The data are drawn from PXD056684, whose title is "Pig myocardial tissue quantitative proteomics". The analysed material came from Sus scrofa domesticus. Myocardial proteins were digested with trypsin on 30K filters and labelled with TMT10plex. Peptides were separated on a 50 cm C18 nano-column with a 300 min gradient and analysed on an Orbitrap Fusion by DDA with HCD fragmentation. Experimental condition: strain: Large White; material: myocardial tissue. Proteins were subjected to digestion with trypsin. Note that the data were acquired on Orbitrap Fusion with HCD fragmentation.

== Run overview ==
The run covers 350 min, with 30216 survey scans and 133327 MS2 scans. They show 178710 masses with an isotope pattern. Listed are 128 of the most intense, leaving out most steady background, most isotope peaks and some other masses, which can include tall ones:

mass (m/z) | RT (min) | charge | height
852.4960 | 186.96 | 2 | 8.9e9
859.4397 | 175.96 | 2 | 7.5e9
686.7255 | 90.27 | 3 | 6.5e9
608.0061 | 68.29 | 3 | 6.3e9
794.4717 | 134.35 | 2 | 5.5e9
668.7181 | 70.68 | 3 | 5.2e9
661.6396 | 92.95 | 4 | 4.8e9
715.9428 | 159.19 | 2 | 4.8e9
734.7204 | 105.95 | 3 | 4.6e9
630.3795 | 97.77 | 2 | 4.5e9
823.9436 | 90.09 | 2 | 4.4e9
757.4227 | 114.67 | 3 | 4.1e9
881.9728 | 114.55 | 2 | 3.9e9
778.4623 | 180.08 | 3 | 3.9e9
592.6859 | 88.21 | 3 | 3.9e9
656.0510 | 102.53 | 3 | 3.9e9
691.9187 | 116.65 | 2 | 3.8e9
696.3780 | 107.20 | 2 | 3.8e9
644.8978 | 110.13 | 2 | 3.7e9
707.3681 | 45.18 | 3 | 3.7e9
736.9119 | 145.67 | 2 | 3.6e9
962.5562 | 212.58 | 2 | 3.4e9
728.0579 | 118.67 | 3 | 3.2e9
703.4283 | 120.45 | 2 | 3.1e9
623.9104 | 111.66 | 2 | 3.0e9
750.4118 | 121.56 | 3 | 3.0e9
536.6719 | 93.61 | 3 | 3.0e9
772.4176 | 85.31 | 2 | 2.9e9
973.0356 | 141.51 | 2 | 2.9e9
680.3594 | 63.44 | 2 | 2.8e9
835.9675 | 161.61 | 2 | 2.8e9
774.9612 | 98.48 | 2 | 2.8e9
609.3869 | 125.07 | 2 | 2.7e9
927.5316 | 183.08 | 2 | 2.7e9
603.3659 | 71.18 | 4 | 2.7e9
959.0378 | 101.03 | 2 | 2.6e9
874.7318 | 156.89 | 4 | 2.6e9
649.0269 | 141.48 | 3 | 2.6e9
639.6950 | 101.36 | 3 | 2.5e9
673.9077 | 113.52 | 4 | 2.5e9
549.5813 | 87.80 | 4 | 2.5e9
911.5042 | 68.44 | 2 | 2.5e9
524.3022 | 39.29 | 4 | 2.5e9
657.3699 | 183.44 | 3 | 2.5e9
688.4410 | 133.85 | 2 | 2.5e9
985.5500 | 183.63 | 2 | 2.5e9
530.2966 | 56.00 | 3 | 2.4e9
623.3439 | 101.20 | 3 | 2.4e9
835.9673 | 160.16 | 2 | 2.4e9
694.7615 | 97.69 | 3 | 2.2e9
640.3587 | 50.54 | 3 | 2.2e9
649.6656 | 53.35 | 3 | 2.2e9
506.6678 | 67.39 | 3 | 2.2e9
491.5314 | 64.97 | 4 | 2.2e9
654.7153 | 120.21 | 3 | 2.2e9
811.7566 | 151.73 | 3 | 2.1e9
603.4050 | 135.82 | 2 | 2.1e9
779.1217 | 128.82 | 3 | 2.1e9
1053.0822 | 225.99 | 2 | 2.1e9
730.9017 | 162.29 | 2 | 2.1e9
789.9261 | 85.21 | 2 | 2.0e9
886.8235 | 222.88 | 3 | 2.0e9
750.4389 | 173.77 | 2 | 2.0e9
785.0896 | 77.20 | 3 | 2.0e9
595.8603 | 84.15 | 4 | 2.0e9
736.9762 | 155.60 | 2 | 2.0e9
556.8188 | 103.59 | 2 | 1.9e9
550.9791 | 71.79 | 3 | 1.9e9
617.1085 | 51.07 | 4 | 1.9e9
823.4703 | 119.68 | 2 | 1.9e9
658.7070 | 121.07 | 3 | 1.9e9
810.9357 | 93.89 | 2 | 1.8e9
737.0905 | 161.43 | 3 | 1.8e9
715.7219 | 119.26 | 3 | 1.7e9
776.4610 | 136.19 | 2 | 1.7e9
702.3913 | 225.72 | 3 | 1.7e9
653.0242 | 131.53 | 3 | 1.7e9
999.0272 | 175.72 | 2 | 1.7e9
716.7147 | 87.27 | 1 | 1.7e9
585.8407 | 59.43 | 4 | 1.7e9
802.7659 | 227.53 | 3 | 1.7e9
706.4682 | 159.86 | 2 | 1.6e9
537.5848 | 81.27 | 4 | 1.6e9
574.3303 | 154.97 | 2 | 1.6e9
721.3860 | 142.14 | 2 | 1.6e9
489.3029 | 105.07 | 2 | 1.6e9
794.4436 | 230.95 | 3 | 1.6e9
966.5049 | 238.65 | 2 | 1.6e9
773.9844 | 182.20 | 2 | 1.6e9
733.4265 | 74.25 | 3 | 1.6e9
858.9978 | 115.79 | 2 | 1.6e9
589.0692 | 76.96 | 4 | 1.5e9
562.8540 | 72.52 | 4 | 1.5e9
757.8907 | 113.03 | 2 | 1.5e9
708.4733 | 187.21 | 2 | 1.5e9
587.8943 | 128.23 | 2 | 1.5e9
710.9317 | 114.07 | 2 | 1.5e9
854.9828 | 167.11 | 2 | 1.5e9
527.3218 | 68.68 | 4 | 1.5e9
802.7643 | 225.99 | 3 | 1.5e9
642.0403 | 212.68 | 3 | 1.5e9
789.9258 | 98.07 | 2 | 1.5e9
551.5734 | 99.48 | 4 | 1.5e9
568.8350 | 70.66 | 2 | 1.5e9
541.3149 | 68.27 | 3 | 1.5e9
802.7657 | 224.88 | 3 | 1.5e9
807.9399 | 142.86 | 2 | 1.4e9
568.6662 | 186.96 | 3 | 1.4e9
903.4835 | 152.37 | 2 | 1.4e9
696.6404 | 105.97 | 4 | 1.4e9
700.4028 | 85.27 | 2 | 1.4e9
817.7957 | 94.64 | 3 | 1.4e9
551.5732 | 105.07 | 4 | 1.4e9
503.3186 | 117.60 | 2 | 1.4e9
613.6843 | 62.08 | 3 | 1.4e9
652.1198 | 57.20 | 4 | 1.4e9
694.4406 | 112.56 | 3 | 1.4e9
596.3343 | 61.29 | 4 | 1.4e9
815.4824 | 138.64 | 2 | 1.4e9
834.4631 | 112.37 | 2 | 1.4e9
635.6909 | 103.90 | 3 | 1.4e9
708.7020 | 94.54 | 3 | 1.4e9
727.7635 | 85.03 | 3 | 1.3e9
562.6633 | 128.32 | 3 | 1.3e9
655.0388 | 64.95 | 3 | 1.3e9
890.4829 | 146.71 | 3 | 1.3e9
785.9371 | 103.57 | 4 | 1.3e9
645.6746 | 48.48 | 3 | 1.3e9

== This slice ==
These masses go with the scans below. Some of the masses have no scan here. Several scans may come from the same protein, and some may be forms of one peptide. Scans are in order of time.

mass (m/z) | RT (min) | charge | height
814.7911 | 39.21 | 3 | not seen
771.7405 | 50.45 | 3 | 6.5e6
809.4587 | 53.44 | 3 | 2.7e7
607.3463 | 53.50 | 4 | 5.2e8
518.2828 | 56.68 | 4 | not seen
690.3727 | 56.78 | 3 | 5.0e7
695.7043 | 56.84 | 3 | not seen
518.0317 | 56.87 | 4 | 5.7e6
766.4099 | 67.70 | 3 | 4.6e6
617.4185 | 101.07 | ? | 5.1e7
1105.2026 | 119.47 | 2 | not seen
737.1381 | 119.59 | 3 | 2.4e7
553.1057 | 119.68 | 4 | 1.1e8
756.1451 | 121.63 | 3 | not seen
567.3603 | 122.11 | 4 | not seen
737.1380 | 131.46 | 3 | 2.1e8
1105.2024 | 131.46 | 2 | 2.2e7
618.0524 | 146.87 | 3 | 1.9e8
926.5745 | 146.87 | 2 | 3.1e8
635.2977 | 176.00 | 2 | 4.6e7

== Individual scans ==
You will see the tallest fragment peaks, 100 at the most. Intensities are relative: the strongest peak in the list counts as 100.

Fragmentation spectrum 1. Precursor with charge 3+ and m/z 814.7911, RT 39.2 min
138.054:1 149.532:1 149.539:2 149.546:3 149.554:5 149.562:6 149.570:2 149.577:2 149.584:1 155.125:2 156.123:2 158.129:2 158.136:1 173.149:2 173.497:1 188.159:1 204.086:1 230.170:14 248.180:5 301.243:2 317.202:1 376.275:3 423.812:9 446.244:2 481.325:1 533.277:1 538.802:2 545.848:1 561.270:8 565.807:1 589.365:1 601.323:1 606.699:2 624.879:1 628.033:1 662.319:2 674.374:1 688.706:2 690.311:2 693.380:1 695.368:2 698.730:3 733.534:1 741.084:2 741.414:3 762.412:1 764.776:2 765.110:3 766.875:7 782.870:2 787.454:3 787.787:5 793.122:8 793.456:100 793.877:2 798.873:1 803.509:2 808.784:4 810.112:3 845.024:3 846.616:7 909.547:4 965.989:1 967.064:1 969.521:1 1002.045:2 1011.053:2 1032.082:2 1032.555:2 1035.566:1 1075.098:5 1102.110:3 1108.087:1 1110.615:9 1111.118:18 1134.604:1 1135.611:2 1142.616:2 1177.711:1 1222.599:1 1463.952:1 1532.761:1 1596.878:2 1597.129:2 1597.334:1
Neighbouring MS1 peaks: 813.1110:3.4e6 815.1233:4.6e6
Matched peaks: cleaved tag 230.170, b1 317.202, y1 376.275, y3^2 423.812, b2 446.244, y4^2 481.325, a3 533.277, y5^2 545.848, b3 561.270, y6^2 589.365, y7^2 624.879, y10^3 628.033, a4 662.319, b4 690.311, y2 733.534, precursor-CH4SO^3 793.456, b10^2 798.873, y8^2 803.509, precursor-H2O^3 808.784, y3 846.616, y6 1177.711
Likeliest peptide: [+229.1629]-SEDEM[+15.9949]K[+229.1629]ASEDLK[+229.1629]K[+229.1629]
Conf.: probable
Source protein: Myoglobin (MB, P02189)

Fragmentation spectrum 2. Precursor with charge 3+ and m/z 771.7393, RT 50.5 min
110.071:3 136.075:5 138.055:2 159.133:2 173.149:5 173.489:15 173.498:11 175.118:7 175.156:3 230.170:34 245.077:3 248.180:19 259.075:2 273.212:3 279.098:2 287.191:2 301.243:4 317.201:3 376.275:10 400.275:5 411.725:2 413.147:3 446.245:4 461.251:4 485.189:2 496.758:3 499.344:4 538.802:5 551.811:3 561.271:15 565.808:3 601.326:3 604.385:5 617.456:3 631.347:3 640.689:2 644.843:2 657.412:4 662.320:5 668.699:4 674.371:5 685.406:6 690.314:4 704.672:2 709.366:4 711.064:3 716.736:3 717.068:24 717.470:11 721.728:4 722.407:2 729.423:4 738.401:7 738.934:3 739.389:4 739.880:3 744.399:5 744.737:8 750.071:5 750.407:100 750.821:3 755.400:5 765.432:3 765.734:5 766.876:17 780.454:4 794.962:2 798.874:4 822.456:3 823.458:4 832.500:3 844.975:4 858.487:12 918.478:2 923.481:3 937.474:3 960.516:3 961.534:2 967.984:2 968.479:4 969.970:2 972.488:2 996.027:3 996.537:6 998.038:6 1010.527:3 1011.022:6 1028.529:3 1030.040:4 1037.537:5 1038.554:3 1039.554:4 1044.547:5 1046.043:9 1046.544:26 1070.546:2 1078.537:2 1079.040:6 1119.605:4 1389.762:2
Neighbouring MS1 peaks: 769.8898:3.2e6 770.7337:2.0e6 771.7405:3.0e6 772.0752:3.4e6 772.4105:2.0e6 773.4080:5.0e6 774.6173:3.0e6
Matched peaks: cleaved tag 230.170, b1 317.201, y1 376.275, b2 446.245, b3 561.271, y2 604.385, a4 662.320, b4 690.314, y3 717.470, y8^2 738.934, precursor-CH4SO^3 750.407, precursor-H2O^3 765.734, b10^2 798.874, y4 832.500, y5 961.534, y7 1119.605
Likeliest peptide: [+229.1629]-SEDEM[+15.9949]K[+229.1629]ASEDLK[+100.0160]K[+229.1629]
Conf.: possible
Source protein: Myoglobin (MB, P02189), if the peptide is right

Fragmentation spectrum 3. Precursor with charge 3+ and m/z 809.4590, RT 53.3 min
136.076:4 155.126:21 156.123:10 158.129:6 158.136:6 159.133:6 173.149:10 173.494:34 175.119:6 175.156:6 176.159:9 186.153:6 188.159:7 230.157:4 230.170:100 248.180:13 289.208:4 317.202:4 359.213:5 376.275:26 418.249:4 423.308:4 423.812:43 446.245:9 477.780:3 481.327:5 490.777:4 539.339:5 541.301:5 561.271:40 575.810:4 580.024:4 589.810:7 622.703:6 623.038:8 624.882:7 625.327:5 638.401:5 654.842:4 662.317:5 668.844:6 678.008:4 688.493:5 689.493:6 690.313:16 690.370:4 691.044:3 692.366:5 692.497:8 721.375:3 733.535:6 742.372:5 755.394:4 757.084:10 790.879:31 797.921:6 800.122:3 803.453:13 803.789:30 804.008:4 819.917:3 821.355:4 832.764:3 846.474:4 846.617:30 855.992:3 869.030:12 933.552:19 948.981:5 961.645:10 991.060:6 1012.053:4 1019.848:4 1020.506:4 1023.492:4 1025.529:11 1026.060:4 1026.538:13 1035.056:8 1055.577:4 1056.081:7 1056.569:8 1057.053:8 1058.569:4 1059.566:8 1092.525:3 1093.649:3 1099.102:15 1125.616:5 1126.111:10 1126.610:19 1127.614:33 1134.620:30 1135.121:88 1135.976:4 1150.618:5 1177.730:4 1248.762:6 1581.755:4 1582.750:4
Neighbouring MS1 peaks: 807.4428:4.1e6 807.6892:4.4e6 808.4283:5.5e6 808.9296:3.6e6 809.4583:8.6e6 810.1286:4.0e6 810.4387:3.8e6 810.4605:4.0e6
Compared with scan 1, the neutral mass is about 16.00 Da lighter. The peaks in common include scan 1's b3, b4, y1, y2, y3, y3^2, y4^2 and y7^2. Moved by the same mass, divided by the ion's charge: that scan's b10^2 to 790.879, y10^3 to 622.703.
Matched peaks: cleaved tag 230.170, a1 289.208, b1 317.202, y1 376.275, a2 418.249, y3^2 423.812, b2 446.245, y4^2 481.327, b3 561.271, b6^2 589.810, y10^3 622.703, y10^3 iso1 623.038, y7^2 624.882, b7^2 625.327, a4 662.317, b8^2 668.844, b4 690.313, y2 733.535, b10^2 790.879, precursor-H2O^3 803.453, precursor-NH3^3 803.789, b5 821.355, y3 846.617, y9^2 869.030, y10^2 933.552, y4 961.645, y11^2 991.060, b12^2 1026.060, y7 1248.762
Likeliest peptide: [+229.1629]-SEDEMK[+229.1629]ASEDLK[+229.1629]K[+229.1629]
Conf.: confident
Source protein: Myoglobin (MB, P02189)

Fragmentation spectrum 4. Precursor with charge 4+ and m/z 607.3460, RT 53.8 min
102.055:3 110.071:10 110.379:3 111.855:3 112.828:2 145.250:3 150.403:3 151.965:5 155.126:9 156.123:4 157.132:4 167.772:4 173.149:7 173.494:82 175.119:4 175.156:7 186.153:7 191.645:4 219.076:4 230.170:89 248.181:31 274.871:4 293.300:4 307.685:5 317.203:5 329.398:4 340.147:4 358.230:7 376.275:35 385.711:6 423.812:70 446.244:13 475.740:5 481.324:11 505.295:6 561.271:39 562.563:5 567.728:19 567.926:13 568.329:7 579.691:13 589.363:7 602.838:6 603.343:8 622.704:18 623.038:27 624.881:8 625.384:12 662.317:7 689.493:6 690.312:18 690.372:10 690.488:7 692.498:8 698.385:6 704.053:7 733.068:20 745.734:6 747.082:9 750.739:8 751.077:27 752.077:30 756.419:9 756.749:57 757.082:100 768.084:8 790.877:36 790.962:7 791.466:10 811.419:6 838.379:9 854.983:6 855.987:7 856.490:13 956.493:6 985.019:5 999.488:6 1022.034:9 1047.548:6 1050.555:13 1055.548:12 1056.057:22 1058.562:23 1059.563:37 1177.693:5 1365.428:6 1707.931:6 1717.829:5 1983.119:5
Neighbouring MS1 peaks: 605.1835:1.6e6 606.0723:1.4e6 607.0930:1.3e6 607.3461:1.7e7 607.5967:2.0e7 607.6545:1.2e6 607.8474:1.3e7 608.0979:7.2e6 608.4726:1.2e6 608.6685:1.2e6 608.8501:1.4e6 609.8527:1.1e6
The same neutral mass as scan 3, at another charge. The peaks in common include that scan's b3, b4, b10^2, y1, y3^2, y4^2, y7^2 and y10^3.
Matched peaks: E immonium 102.055, cleaved tag 230.170, b1 317.203, y1 376.275, y3^2 423.812, b2 446.244, y4^2 481.324, b3 561.271, y9^3 579.691, y6^2 589.363, precursor-H2O^4 602.838, y10^3 622.704, y10^3 iso1 623.038, y7^2 624.881, y7^2 iso1 625.384, a4 662.317, b4 690.312, y12^3 704.053, b10^2 790.877
Likeliest peptide: [+229.1629]-SEDEMK[+229.1629]ASEDLK[+229.1629]K[+229.1629]
Conf.: confident
Source protein: Myoglobin (MB, P02189)

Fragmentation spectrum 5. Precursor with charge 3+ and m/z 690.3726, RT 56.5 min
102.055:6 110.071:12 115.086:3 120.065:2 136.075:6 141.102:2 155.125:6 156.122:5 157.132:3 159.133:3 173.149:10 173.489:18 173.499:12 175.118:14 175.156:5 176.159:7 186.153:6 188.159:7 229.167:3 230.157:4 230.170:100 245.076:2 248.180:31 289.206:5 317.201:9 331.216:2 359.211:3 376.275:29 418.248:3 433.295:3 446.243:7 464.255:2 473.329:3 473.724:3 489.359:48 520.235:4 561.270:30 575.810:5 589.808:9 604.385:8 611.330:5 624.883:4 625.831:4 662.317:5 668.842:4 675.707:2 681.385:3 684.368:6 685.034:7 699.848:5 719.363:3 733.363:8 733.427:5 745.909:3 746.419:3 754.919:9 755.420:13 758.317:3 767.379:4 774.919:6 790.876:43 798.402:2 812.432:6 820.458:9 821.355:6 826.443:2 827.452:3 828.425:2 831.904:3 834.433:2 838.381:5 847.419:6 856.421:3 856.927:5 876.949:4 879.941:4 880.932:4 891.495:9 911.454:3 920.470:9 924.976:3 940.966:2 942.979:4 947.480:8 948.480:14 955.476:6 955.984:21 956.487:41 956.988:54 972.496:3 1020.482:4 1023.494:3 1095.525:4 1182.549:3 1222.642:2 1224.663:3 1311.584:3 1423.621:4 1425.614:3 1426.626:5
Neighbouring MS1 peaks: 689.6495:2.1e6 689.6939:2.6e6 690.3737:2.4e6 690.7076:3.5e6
Compared with scan 4, this peptide measures about 357.26 Da lighter. Shared peaks include that scan's b1, b2, b3, b10^2 and y1.
Matched peaks: E immonium 102.055, cleaved tag 230.170, a1 289.206, b1 317.201, y1 376.275, a2 418.248, b2 446.243, y2 489.359, b3 561.270, b6^2 589.808, y3 604.385, y7^2 624.883, b8^2 668.842, precursor-H2O^3 684.368, b9^2 733.363, y4 733.427, y9-H2O^2 745.909, y9^2 754.919, y9^2 iso1 755.420, b10^2 790.876, y10^2 812.432, y5 820.458, b5 821.355, b11^2 847.419, y11^2 876.949, y6 891.495
Likeliest peptide: [+229.1629]-SEDEMK[+229.1629]ASEDLK[+229.1629]
Conf.: confident
Source protein: Myoglobin (MB, P02189)

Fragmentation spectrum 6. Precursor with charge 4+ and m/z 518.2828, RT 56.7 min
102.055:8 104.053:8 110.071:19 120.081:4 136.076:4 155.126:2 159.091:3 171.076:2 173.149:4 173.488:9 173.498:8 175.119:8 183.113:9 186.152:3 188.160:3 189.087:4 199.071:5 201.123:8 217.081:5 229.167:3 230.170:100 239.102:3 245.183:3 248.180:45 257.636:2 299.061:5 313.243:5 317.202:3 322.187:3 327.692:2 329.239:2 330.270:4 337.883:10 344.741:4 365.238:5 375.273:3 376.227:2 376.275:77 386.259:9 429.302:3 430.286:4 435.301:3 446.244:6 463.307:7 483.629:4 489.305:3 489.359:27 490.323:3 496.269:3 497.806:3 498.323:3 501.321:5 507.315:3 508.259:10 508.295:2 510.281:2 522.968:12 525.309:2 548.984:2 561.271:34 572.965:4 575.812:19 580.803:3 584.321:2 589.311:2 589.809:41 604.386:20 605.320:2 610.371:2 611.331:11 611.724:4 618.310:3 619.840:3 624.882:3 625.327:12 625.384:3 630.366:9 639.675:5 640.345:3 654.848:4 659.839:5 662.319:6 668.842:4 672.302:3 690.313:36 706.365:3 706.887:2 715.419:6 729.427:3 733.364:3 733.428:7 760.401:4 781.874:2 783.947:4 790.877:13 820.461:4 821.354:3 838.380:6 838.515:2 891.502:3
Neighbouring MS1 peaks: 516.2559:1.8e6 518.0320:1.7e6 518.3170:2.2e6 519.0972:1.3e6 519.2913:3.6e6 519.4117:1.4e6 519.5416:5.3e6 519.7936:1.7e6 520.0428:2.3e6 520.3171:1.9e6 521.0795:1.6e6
Matched peaks: E immonium 102.055, M immonium 104.053, cleaved tag 230.170, y2^2 245.183, b1 317.202, y1 376.275, b2 446.244, y2 489.359, b3 561.271, b6-H2O^2 580.803, b6^2 589.809, y3 604.386, y7^2 624.882, b7^2 625.327, y7^2 iso1 625.384, b8-H2O^2 659.839, a4 662.319, b8^2 668.842, b4-H2O 672.302, b4 690.313, y4-H2O 715.419, b9^2 733.364, y4 733.428, b10-H2O^2 781.874, b10^2 790.877, y5 820.461, b5 821.354, y6 891.502
Likeliest peptide: [+229.1629]-SEDEMK[+229.1629]ASEDLK[+229.1629] isolated at M+1
Conf.: confident
Source protein: Myoglobin (MB, P02189)

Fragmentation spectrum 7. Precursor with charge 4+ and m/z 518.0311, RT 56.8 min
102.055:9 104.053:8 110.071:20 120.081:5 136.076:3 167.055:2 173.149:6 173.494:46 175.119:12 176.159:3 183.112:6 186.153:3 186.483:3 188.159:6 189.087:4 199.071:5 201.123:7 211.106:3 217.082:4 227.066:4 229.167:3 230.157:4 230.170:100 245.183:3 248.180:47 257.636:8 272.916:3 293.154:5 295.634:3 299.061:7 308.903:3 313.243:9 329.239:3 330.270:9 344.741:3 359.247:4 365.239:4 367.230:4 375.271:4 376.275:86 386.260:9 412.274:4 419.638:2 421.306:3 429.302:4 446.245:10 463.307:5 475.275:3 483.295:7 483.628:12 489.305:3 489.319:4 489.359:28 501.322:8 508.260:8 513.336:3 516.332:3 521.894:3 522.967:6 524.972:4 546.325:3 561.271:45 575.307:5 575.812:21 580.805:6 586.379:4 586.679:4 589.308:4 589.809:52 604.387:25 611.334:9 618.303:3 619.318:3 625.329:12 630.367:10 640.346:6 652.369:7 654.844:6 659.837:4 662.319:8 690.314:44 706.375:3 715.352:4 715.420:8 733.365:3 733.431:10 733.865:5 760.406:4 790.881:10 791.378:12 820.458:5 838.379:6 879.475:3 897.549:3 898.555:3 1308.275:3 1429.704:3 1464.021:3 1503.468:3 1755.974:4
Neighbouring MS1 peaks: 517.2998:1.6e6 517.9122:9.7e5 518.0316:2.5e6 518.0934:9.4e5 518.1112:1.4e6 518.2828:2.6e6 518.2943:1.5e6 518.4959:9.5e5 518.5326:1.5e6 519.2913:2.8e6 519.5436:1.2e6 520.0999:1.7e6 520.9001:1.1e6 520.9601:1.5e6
Same neutral mass as scan 5, in a different charge state and at about the same time. The peaks in common include scan 5's b6^2, b9^2, b10^2, y1, y2, y3, y4 and y5.
Matched peaks: E immonium 102.055, M immonium 104.053, cleaved tag 230.170, y2^2 245.183, y1-NH3 359.247, y1 376.275, b2 446.245, y2 489.359, internal-K[+229.1629]AS 516.332, b3 561.271, b6-H2O^2 580.805, y3-H2O 586.379, b6^2 589.809, y3 604.387, b7^2 625.329, b8-H2O^2 659.837, a4 662.319, b4 690.314, y4-H2O 715.420, b9^2 733.365, y4 733.431, b9^2 iso1 733.865, b10^2 790.881, b10^2 iso1 791.378, y5 820.458
Likeliest peptide: [+229.1629]-SEDEMK[+229.1629]ASEDLK[+229.1629]
Conf.: confident
Source protein: Myoglobin (MB, P02189)

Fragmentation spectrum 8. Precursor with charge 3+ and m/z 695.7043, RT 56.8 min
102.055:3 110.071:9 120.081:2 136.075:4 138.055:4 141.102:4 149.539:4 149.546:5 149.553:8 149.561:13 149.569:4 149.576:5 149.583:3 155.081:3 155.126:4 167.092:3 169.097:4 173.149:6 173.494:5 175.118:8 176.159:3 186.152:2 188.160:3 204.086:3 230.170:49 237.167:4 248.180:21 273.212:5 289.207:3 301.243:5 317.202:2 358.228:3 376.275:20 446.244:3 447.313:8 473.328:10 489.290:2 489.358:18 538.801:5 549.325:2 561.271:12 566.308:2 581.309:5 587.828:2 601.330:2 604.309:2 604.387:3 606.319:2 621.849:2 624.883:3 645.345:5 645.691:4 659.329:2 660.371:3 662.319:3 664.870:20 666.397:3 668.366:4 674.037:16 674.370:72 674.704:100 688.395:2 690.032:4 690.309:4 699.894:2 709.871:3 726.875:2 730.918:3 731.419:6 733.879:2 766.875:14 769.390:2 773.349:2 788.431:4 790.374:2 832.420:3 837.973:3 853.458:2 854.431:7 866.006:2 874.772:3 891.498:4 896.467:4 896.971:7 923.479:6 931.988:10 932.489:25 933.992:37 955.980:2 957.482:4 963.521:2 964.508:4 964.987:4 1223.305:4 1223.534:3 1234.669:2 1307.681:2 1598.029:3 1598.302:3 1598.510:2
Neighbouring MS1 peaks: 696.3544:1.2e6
Relative to scan 5, this peptide measures about 16.00 Da heavier. The peaks in common include scan 5's b1, b2, b3, y1, y2, y3, y6 and y7^2.
Matched peaks: E immonium 102.055, cleaved tag 230.170, a1 289.207, b1 317.202, y1 376.275, b2 446.244, y2 489.358, b3 561.271, y3 604.387, y7^2 624.883, a4 662.319, precursor-CH4SO^3 674.370, precursor-CH4SO^3 iso1 674.704, precursor-NH3^3 690.032, b4 690.309, b5-CH4SO 773.349, y6 891.498
Likeliest peptide: [+229.1629]-SEDEM[+15.9949]K[+229.1629]ASEDLK[+229.1629]
Conf.: probable
Source protein: Myoglobin (MB, P02189)

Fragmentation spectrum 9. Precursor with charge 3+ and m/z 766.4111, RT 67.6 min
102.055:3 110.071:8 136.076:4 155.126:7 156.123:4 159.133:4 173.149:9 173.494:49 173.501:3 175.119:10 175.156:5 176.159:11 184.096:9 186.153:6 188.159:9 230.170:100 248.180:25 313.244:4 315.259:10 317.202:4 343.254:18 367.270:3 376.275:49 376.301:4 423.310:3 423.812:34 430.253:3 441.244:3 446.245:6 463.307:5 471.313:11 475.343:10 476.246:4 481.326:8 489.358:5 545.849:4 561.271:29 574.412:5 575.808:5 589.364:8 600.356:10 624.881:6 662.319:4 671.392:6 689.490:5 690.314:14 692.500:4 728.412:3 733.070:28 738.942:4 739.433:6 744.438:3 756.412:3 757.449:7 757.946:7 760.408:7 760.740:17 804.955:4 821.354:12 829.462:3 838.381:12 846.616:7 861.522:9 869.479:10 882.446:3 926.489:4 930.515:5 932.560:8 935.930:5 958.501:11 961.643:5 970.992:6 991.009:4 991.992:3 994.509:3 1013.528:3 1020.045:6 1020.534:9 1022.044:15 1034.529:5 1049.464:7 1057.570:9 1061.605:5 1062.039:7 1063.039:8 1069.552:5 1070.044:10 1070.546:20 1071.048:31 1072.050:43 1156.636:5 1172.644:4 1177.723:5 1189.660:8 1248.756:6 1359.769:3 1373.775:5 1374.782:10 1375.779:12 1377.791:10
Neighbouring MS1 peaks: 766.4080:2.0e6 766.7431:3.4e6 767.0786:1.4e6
Against scan 4, the neutral mass is about 129.14 Da lighter. Recurring here: that scan's b2, b3, b4, y1, y3^2, y4^2, y6^2 and y7^2.
Matched peaks: E immonium 102.055, cleaved tag 230.170, b1 317.202, y2^2 367.270, y1 376.275, y3^2 423.812, b2 446.245, y4^2 481.326, y5^2 545.849, b3 561.271, y6^2 589.364, y7^2 624.881, a4 662.319, b4 690.314, y8^2 738.942, precursor-H2O^3 760.408, precursor-NH3^3 760.740, b5 821.354, y3 846.616, y11^2 926.489, y4 961.643, y12^2 991.009, b6 1049.464, y6 1177.723, y7 1248.756
Likeliest peptide: [+229.1629]-SEDEMK[+100.0160]ASEDLK[+229.1629]K[+229.1629]
Conf.: probable
Source protein: Myoglobin (MB, P02189)

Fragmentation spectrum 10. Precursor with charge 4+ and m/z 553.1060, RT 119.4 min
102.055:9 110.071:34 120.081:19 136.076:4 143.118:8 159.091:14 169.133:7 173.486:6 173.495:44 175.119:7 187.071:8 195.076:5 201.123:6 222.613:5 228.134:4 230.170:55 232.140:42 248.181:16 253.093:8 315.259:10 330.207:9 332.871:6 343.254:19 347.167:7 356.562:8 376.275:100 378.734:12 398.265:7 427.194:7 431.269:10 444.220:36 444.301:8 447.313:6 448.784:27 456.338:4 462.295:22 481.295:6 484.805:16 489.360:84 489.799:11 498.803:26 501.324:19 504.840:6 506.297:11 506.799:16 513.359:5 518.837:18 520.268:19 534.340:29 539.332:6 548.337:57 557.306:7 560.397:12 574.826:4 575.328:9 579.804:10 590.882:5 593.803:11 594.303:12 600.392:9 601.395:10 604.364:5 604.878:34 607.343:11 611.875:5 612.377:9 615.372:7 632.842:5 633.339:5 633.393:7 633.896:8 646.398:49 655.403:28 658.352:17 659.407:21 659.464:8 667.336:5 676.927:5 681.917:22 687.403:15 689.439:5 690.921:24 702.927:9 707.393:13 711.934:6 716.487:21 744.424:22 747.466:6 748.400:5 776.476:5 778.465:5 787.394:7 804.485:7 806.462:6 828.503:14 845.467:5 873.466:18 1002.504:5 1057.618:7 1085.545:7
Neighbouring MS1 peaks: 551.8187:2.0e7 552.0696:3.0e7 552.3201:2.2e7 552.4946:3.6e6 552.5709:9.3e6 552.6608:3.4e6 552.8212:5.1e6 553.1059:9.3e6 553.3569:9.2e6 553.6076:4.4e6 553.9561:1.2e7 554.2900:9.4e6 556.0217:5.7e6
Matched peaks: H immonium 110.071, internal-LGG 228.134, cleaved tag 230.170, b5^3 332.871, y1 376.275, y2 489.360, b5-H2O^2 489.799, b5^2 498.803, b6-H2O^2 539.332, b6^2 548.337, b7^2 604.878, b8-H2O^2 646.398, b8^2 655.403, y4 659.464, b9-H2O^2 681.917, b9^2 690.921, y5 716.487, b10^2 747.466, b12^2 804.485
Likeliest peptide: [+229.1629]-K[+229.1629]HGNTVLTALGGILK[+229.1629]
Conf.: confident
Source protein: Myoglobin (MB, P02189)
Likely interfering peptide: [+229.1629]-ITGWGEETLPDGR (3+, m/z 553.96): y1 175.119, y2 232.140, y3 347.167, y4 444.220, b2 444.301, b3 501.324, y5 557.306, y6 658.352, b4 687.403, b5 744.424, y7 787.394, b6 873.466, b7 1002.504

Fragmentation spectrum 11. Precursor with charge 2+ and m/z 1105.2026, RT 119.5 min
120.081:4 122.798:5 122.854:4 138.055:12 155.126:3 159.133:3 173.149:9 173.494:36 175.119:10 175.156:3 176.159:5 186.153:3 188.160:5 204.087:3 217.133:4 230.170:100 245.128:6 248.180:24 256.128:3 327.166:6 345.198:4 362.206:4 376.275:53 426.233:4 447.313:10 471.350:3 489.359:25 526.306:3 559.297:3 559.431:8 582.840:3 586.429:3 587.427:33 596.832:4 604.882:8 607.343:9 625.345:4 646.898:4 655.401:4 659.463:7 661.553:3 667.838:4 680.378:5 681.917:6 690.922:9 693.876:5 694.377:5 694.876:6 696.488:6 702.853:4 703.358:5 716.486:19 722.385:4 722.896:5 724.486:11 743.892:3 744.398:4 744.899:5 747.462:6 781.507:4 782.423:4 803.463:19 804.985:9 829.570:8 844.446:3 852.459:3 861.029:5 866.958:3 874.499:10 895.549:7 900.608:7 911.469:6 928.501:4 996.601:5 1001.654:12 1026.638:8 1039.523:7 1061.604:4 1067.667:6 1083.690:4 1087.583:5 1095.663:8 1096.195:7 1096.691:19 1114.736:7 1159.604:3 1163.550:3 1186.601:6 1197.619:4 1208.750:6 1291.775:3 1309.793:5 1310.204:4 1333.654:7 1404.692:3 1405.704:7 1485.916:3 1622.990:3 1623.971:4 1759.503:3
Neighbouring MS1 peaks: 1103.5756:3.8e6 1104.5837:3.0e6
The same neutral mass as scan 10, at another charge and at about the same time. The peaks in common include that scan's b7^2, b8^2, b9^2, b10^2, y1, y2, y4 and y5.
Matched peaks: cleaved tag 230.170, y1 376.275, y2-H2O 471.350, y2 489.359, a1 559.431, b1 587.427, b7^2 604.882, b8^2 655.401, y4 659.463, b9-H2O^2 681.917, b9^2 690.922, a2 696.488, y5 716.486, b2 724.486, b10^2 747.462, b3 781.507, y6 829.570, b13^2 861.029, b4 895.549, y7 900.608, b5 996.601, y8 1001.654, a6 1067.667, b6 1095.663, precursor-H2O^2 1096.195, precursor-NH3^2 1096.691, y9 1114.736, b7 1208.750, b8-H2O 1291.775, b8 1309.793, y13 1485.916, y14 1622.990
Likeliest peptide: [+229.1629]-K[+229.1629]HGNTVLTALGGILK[+229.1629]
Conf.: confident
Source protein: Myoglobin (MB, P02189)

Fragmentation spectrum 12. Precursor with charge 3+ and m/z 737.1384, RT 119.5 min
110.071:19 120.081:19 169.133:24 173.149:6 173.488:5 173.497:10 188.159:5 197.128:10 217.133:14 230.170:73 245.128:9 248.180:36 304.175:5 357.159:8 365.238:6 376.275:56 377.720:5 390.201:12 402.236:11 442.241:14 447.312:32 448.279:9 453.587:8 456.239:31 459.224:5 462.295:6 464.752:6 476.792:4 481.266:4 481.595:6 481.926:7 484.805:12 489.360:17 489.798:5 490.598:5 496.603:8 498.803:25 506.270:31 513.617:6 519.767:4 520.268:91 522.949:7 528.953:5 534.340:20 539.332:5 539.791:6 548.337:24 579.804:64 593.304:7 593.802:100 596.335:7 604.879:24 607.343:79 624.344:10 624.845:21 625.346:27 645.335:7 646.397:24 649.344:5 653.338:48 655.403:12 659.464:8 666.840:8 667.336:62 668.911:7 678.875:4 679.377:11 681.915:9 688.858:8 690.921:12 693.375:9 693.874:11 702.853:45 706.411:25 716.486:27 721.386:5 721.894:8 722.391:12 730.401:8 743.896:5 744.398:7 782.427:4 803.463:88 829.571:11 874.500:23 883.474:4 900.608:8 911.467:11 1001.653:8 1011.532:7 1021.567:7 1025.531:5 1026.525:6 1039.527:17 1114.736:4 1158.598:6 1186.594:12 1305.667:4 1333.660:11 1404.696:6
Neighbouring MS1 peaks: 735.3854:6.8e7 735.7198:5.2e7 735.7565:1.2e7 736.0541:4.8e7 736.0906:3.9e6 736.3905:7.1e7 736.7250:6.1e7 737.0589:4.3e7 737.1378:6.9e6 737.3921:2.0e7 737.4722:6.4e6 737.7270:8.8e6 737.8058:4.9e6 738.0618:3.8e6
The same neutral mass as scan 10, at another charge and at about the same time. Recurring here: that scan's b6^2, b7^2, b8^2, b9^2, y1, y2, y4 and y5.
Matched peaks: H immonium 110.071, cleaved tag 230.170, y1 376.275, b4^2 448.279, y2 489.360, b5-H2O^2 489.798, b5^2 498.803, b6-H2O^2 539.332, b6^2 548.337, b7^2 604.879, b8-H2O^2 646.397, b8^2 655.403, y4 659.464, b9-H2O^2 681.915, b9^2 690.921, y5 716.486, y6 829.571, y7 900.608, y8 1001.653, y9 1114.736
Likeliest peptide: [+229.1629]-K[+229.1629]HGNTVLTALGGILK[+229.1629]
Conf.: confident
Source protein: Myoglobin (MB, P02189)

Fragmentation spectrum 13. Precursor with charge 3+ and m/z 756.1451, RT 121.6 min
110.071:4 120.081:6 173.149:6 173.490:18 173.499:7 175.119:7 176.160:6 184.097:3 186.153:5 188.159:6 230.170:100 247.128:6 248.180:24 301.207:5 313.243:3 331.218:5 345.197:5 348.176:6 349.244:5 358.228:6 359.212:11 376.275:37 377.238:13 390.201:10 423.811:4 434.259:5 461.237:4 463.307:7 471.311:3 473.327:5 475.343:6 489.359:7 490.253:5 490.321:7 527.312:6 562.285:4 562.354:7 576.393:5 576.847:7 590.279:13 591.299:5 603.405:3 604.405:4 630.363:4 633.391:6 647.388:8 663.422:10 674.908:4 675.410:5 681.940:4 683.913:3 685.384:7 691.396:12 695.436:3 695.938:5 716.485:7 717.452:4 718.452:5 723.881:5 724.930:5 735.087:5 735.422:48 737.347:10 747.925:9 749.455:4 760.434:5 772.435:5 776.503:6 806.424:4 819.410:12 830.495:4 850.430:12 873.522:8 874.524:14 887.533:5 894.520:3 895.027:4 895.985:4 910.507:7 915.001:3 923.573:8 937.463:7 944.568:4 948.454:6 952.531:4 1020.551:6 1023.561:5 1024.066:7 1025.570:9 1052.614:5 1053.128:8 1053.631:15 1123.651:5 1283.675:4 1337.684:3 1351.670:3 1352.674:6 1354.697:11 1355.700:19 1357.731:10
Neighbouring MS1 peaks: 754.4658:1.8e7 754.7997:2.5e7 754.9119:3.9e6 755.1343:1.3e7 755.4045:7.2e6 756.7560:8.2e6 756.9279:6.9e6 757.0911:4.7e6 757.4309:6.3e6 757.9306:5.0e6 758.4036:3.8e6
Matched peaks: H immonium 110.071, cleaved tag 230.170, y1 376.275, y2 489.359, b5^2 527.312, b6^2 576.847, b7^2 633.391, b8-H2O^2 674.908, b8-H2O^2 iso1 675.410, b8^2 683.913, y5 716.485
Likeliest peptide: [+229.1629]-K[+229.1629]H[+57.0215]GNTVLTALGGILK[+229.1629]
Conf.: unlikely
Source protein: Myoglobin (MB, P02189), if the peptide is right

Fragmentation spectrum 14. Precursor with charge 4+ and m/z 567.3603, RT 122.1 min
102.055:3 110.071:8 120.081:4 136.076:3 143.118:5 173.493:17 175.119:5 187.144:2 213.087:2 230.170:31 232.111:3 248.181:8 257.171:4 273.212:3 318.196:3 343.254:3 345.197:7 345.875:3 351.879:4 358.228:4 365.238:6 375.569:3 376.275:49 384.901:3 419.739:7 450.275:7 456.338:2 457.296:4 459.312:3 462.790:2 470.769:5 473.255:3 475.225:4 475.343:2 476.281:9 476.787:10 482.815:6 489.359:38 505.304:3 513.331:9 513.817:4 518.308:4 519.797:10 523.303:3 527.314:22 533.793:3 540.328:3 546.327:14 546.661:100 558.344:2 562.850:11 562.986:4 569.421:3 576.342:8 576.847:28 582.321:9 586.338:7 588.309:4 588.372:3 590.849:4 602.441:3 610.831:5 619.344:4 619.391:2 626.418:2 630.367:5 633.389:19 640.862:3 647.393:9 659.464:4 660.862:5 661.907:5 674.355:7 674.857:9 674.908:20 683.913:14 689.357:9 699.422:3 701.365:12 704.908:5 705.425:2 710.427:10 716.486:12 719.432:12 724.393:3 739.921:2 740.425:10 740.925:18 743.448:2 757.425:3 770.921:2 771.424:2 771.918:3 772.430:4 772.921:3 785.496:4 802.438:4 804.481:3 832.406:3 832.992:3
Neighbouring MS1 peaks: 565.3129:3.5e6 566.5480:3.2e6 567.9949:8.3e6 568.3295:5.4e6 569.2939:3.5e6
Relative to scan 10, this peptide measures about 57.02 Da heavier. Shared peaks include scan 10's y1, y2, y4 and y5. Moved by the same mass, divided by the ion's charge: that scan's b5^2 to 527.314, b5^3 to 351.879, b6^2 to 576.847, b7^2 to 633.389, b8^2 to 683.913.
Matched peaks: H immonium 110.071, cleaved tag 230.170, b4^3 318.196, b5^3 351.879, y1 376.275, b6^3 384.901, b4^2 476.787, y2 489.359, b5-H2O^2 518.308, b5^2 527.314, b6^2 576.847, y3 602.441, b7^2 633.389, y4 659.464, b8-H2O^2 674.908, b8^2 683.913, b9-H2O^2 710.427, y5 716.486, b9^2 719.432, b11^2 804.481, b12^2 832.992
Likeliest peptide: [+229.1629]-K[+229.1629]H[+57.0215]GNTVLTALGGILK[+229.1629]
Conf.: likely
Source protein: Myoglobin (MB, P02189), if the peptide is right

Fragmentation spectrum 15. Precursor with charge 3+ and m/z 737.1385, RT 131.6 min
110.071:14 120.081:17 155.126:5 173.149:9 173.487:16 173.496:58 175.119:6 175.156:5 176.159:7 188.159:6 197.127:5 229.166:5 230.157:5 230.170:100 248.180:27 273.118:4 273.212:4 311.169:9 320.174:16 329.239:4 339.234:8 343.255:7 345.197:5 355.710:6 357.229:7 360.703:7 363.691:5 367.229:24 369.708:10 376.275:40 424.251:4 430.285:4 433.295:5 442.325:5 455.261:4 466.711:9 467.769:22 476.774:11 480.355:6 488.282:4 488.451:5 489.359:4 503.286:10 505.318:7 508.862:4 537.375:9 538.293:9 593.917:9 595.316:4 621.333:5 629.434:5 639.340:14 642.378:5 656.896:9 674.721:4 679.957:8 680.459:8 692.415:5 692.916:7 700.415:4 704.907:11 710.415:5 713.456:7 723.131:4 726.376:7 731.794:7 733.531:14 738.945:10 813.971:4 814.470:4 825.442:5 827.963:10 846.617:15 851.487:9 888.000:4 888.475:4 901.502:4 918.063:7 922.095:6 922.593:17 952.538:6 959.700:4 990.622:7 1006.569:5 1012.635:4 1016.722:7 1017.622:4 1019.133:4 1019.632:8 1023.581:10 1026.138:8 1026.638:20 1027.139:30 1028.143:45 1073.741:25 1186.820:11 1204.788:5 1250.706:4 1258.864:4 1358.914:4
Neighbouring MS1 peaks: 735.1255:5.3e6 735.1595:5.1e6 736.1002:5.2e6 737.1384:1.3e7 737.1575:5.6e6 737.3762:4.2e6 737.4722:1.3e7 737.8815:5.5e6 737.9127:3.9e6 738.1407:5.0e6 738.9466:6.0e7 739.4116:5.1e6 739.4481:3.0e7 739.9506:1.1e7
Matched peaks: H immonium 110.071, cleaved tag 230.170, internal-GNT 273.118, b4-H2O^2 311.169, b4^2 320.174, a1 339.234, b5-H2O^2 360.703, b1 367.229, b5^2 369.708, y1 376.275, b2 424.251, b7-H2O^2 467.769, b7^2 476.774, y4^2 480.355, b8-H2O^2 503.286, y5^2 508.862, y6^2 537.375, b3 538.293, y7^2 593.917, b4-H2O 621.333, y8^2 629.434, b4 639.340, y9^2 679.957, y9^2 iso1 680.459, y2 733.531, b13^2 738.945, y3 846.617, b6 851.487, y14^2 922.095, b7 952.538, y4 959.700, y5 1016.722, b8 1023.581, y6 1073.741, y7 1186.820, b11 1250.706, y9 1358.914
Likeliest peptide: [+229.1629]-HGNTVLTALGGILK[+229.1629]K[+229.1629]
Conf.: confident
Source protein: Myoglobin (MB, P02189)

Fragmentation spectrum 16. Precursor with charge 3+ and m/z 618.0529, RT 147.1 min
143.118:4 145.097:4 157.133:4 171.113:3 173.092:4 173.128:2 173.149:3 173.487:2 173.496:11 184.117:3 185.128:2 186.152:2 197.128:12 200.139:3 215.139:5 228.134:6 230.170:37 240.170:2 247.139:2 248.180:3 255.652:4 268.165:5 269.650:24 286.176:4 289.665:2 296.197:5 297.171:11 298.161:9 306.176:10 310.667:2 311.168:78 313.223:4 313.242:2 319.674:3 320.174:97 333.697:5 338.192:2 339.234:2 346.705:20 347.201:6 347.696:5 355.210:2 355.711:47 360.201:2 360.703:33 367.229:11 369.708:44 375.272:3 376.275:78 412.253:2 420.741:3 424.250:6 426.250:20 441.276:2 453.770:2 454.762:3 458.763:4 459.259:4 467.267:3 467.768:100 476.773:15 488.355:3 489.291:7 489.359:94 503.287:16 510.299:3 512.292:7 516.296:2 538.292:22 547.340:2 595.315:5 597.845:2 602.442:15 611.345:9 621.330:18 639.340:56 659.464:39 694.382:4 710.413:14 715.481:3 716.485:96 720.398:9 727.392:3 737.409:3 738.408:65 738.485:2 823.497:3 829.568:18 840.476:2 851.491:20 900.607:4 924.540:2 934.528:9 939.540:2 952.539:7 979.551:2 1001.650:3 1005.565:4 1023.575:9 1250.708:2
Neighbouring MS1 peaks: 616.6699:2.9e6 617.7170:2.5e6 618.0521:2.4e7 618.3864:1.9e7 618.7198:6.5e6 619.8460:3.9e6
Compared with scan 11, the neutral mass is about 357.25 Da lighter. Recurring here: that scan's y1, y2, y4, y5, y6, y7 and y8. Moved by the same mass: scan 11's b2 to 367.229 (b1 here), b3 to 424.250 (b2 here), b4 to 538.292 (b3 here), b5 to 639.340 (b4 here), b6 to 738.408 (b5 here).
Matched peaks: internal-LG-CO 143.118, internal-TA-CO 145.097, internal-AL-CO 157.133, internal-LG 171.113, internal-TA 173.092, b1^2 184.117, internal-AL 185.128, internal-LT-H2O 197.128, internal-LT 215.139, internal-LGG 228.134, cleaved tag 230.170, internal-LTA-H2O 268.165, b3^2 269.650, internal-LTA 286.176, b4-H2O^2 311.168, b4^2 320.174, a1 339.234, b5-H2O^2 360.703, b1 367.229, b5^2 369.708, y1 376.275, b2 424.250, b6^2 426.250, b7-H2O^2 467.768, b7^2 476.773, y2 489.359, b8-H2O^2 503.287, a3 510.299, b8^2 512.292, b3 538.292, y3 602.442, a4 611.345, b4-H2O 621.330, b4 639.340, y4 659.464, a5 710.413, y5 716.485, b5-H2O 720.398, b5 738.408, a6 823.497, y6 829.568, b6 851.491, y7 900.607, a7 924.540, b7-H2O 934.528, b7 952.539, y8 1001.650, b8-H2O 1005.565, b8 1023.575, b11 1250.708
Likeliest peptide: [+229.1629]-HGNTVLTALGGILK[+229.1629]
Conf.: confident
Source protein: Myoglobin (MB, P02189)

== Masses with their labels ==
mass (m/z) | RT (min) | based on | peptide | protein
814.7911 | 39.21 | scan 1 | [+229.1629]-SEDEM[+15.9949]K[+229.1629]ASEDLK[+229.1629]K[+229.1629] | MB
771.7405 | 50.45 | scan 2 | [+229.1629]-SEDEM[+15.9949]K[+229.1629]ASEDLK[+100.0160]K[+229.1629] (only a guess) | MB, if the peptide is right
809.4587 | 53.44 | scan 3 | [+229.1629]-SEDEMK[+229.1629]ASEDLK[+229.1629]K[+229.1629] | MB
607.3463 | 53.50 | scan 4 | [+229.1629]-SEDEMK[+229.1629]ASEDLK[+229.1629]K[+229.1629] | MB
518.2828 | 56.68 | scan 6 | [+229.1629]-SEDEMK[+229.1629]ASEDLK[+229.1629] isolated at M+1 | MB
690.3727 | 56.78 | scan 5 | [+229.1629]-SEDEMK[+229.1629]ASEDLK[+229.1629] | MB
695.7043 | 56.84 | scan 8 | [+229.1629]-SEDEM[+15.9949]K[+229.1629]ASEDLK[+229.1629] | MB
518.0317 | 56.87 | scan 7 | [+229.1629]-SEDEMK[+229.1629]ASEDLK[+229.1629] | MB
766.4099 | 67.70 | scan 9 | [+229.1629]-SEDEMK[+100.0160]ASEDLK[+229.1629]K[+229.1629] | MB
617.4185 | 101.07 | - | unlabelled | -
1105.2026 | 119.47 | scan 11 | [+229.1629]-K[+229.1629]HGNTVLTALGGILK[+229.1629] | MB
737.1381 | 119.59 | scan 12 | [+229.1629]-K[+229.1629]HGNTVLTALGGILK[+229.1629] | MB
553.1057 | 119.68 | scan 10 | [+229.1629]-K[+229.1629]HGNTVLTALGGILK[+229.1629] | MB
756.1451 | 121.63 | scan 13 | [+229.1629]-K[+229.1629]H[+57.0215]GNTVLTALGGILK[+229.1629] (only a guess) | MB, if the peptide is right
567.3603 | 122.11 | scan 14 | [+229.1629]-K[+229.1629]H[+57.0215]GNTVLTALGGILK[+229.1629] (uncertain) | MB, if the peptide is right
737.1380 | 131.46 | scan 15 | [+229.1629]-HGNTVLTALGGILK[+229.1629]K[+229.1629] | MB
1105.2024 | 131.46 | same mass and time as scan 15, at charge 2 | [+229.1629]-HGNTVLTALGGILK[+229.1629]K[+229.1629] | MB
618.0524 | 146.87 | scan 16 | [+229.1629]-HGNTVLTALGGILK[+229.1629] | MB
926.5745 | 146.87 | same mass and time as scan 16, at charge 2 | [+229.1629]-HGNTVLTALGGILK[+229.1629] | MB
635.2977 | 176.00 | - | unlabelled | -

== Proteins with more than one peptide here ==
- Scans 1, 3, 4, 5, 6, 7, 8, 9, 10, 11, 12, 15 and 16: 5 peptides of Myoglobin (MB, P02189). These scans cover residues 52-79 of its 154 residues. Scans 2, 13 and 14 may belong here too.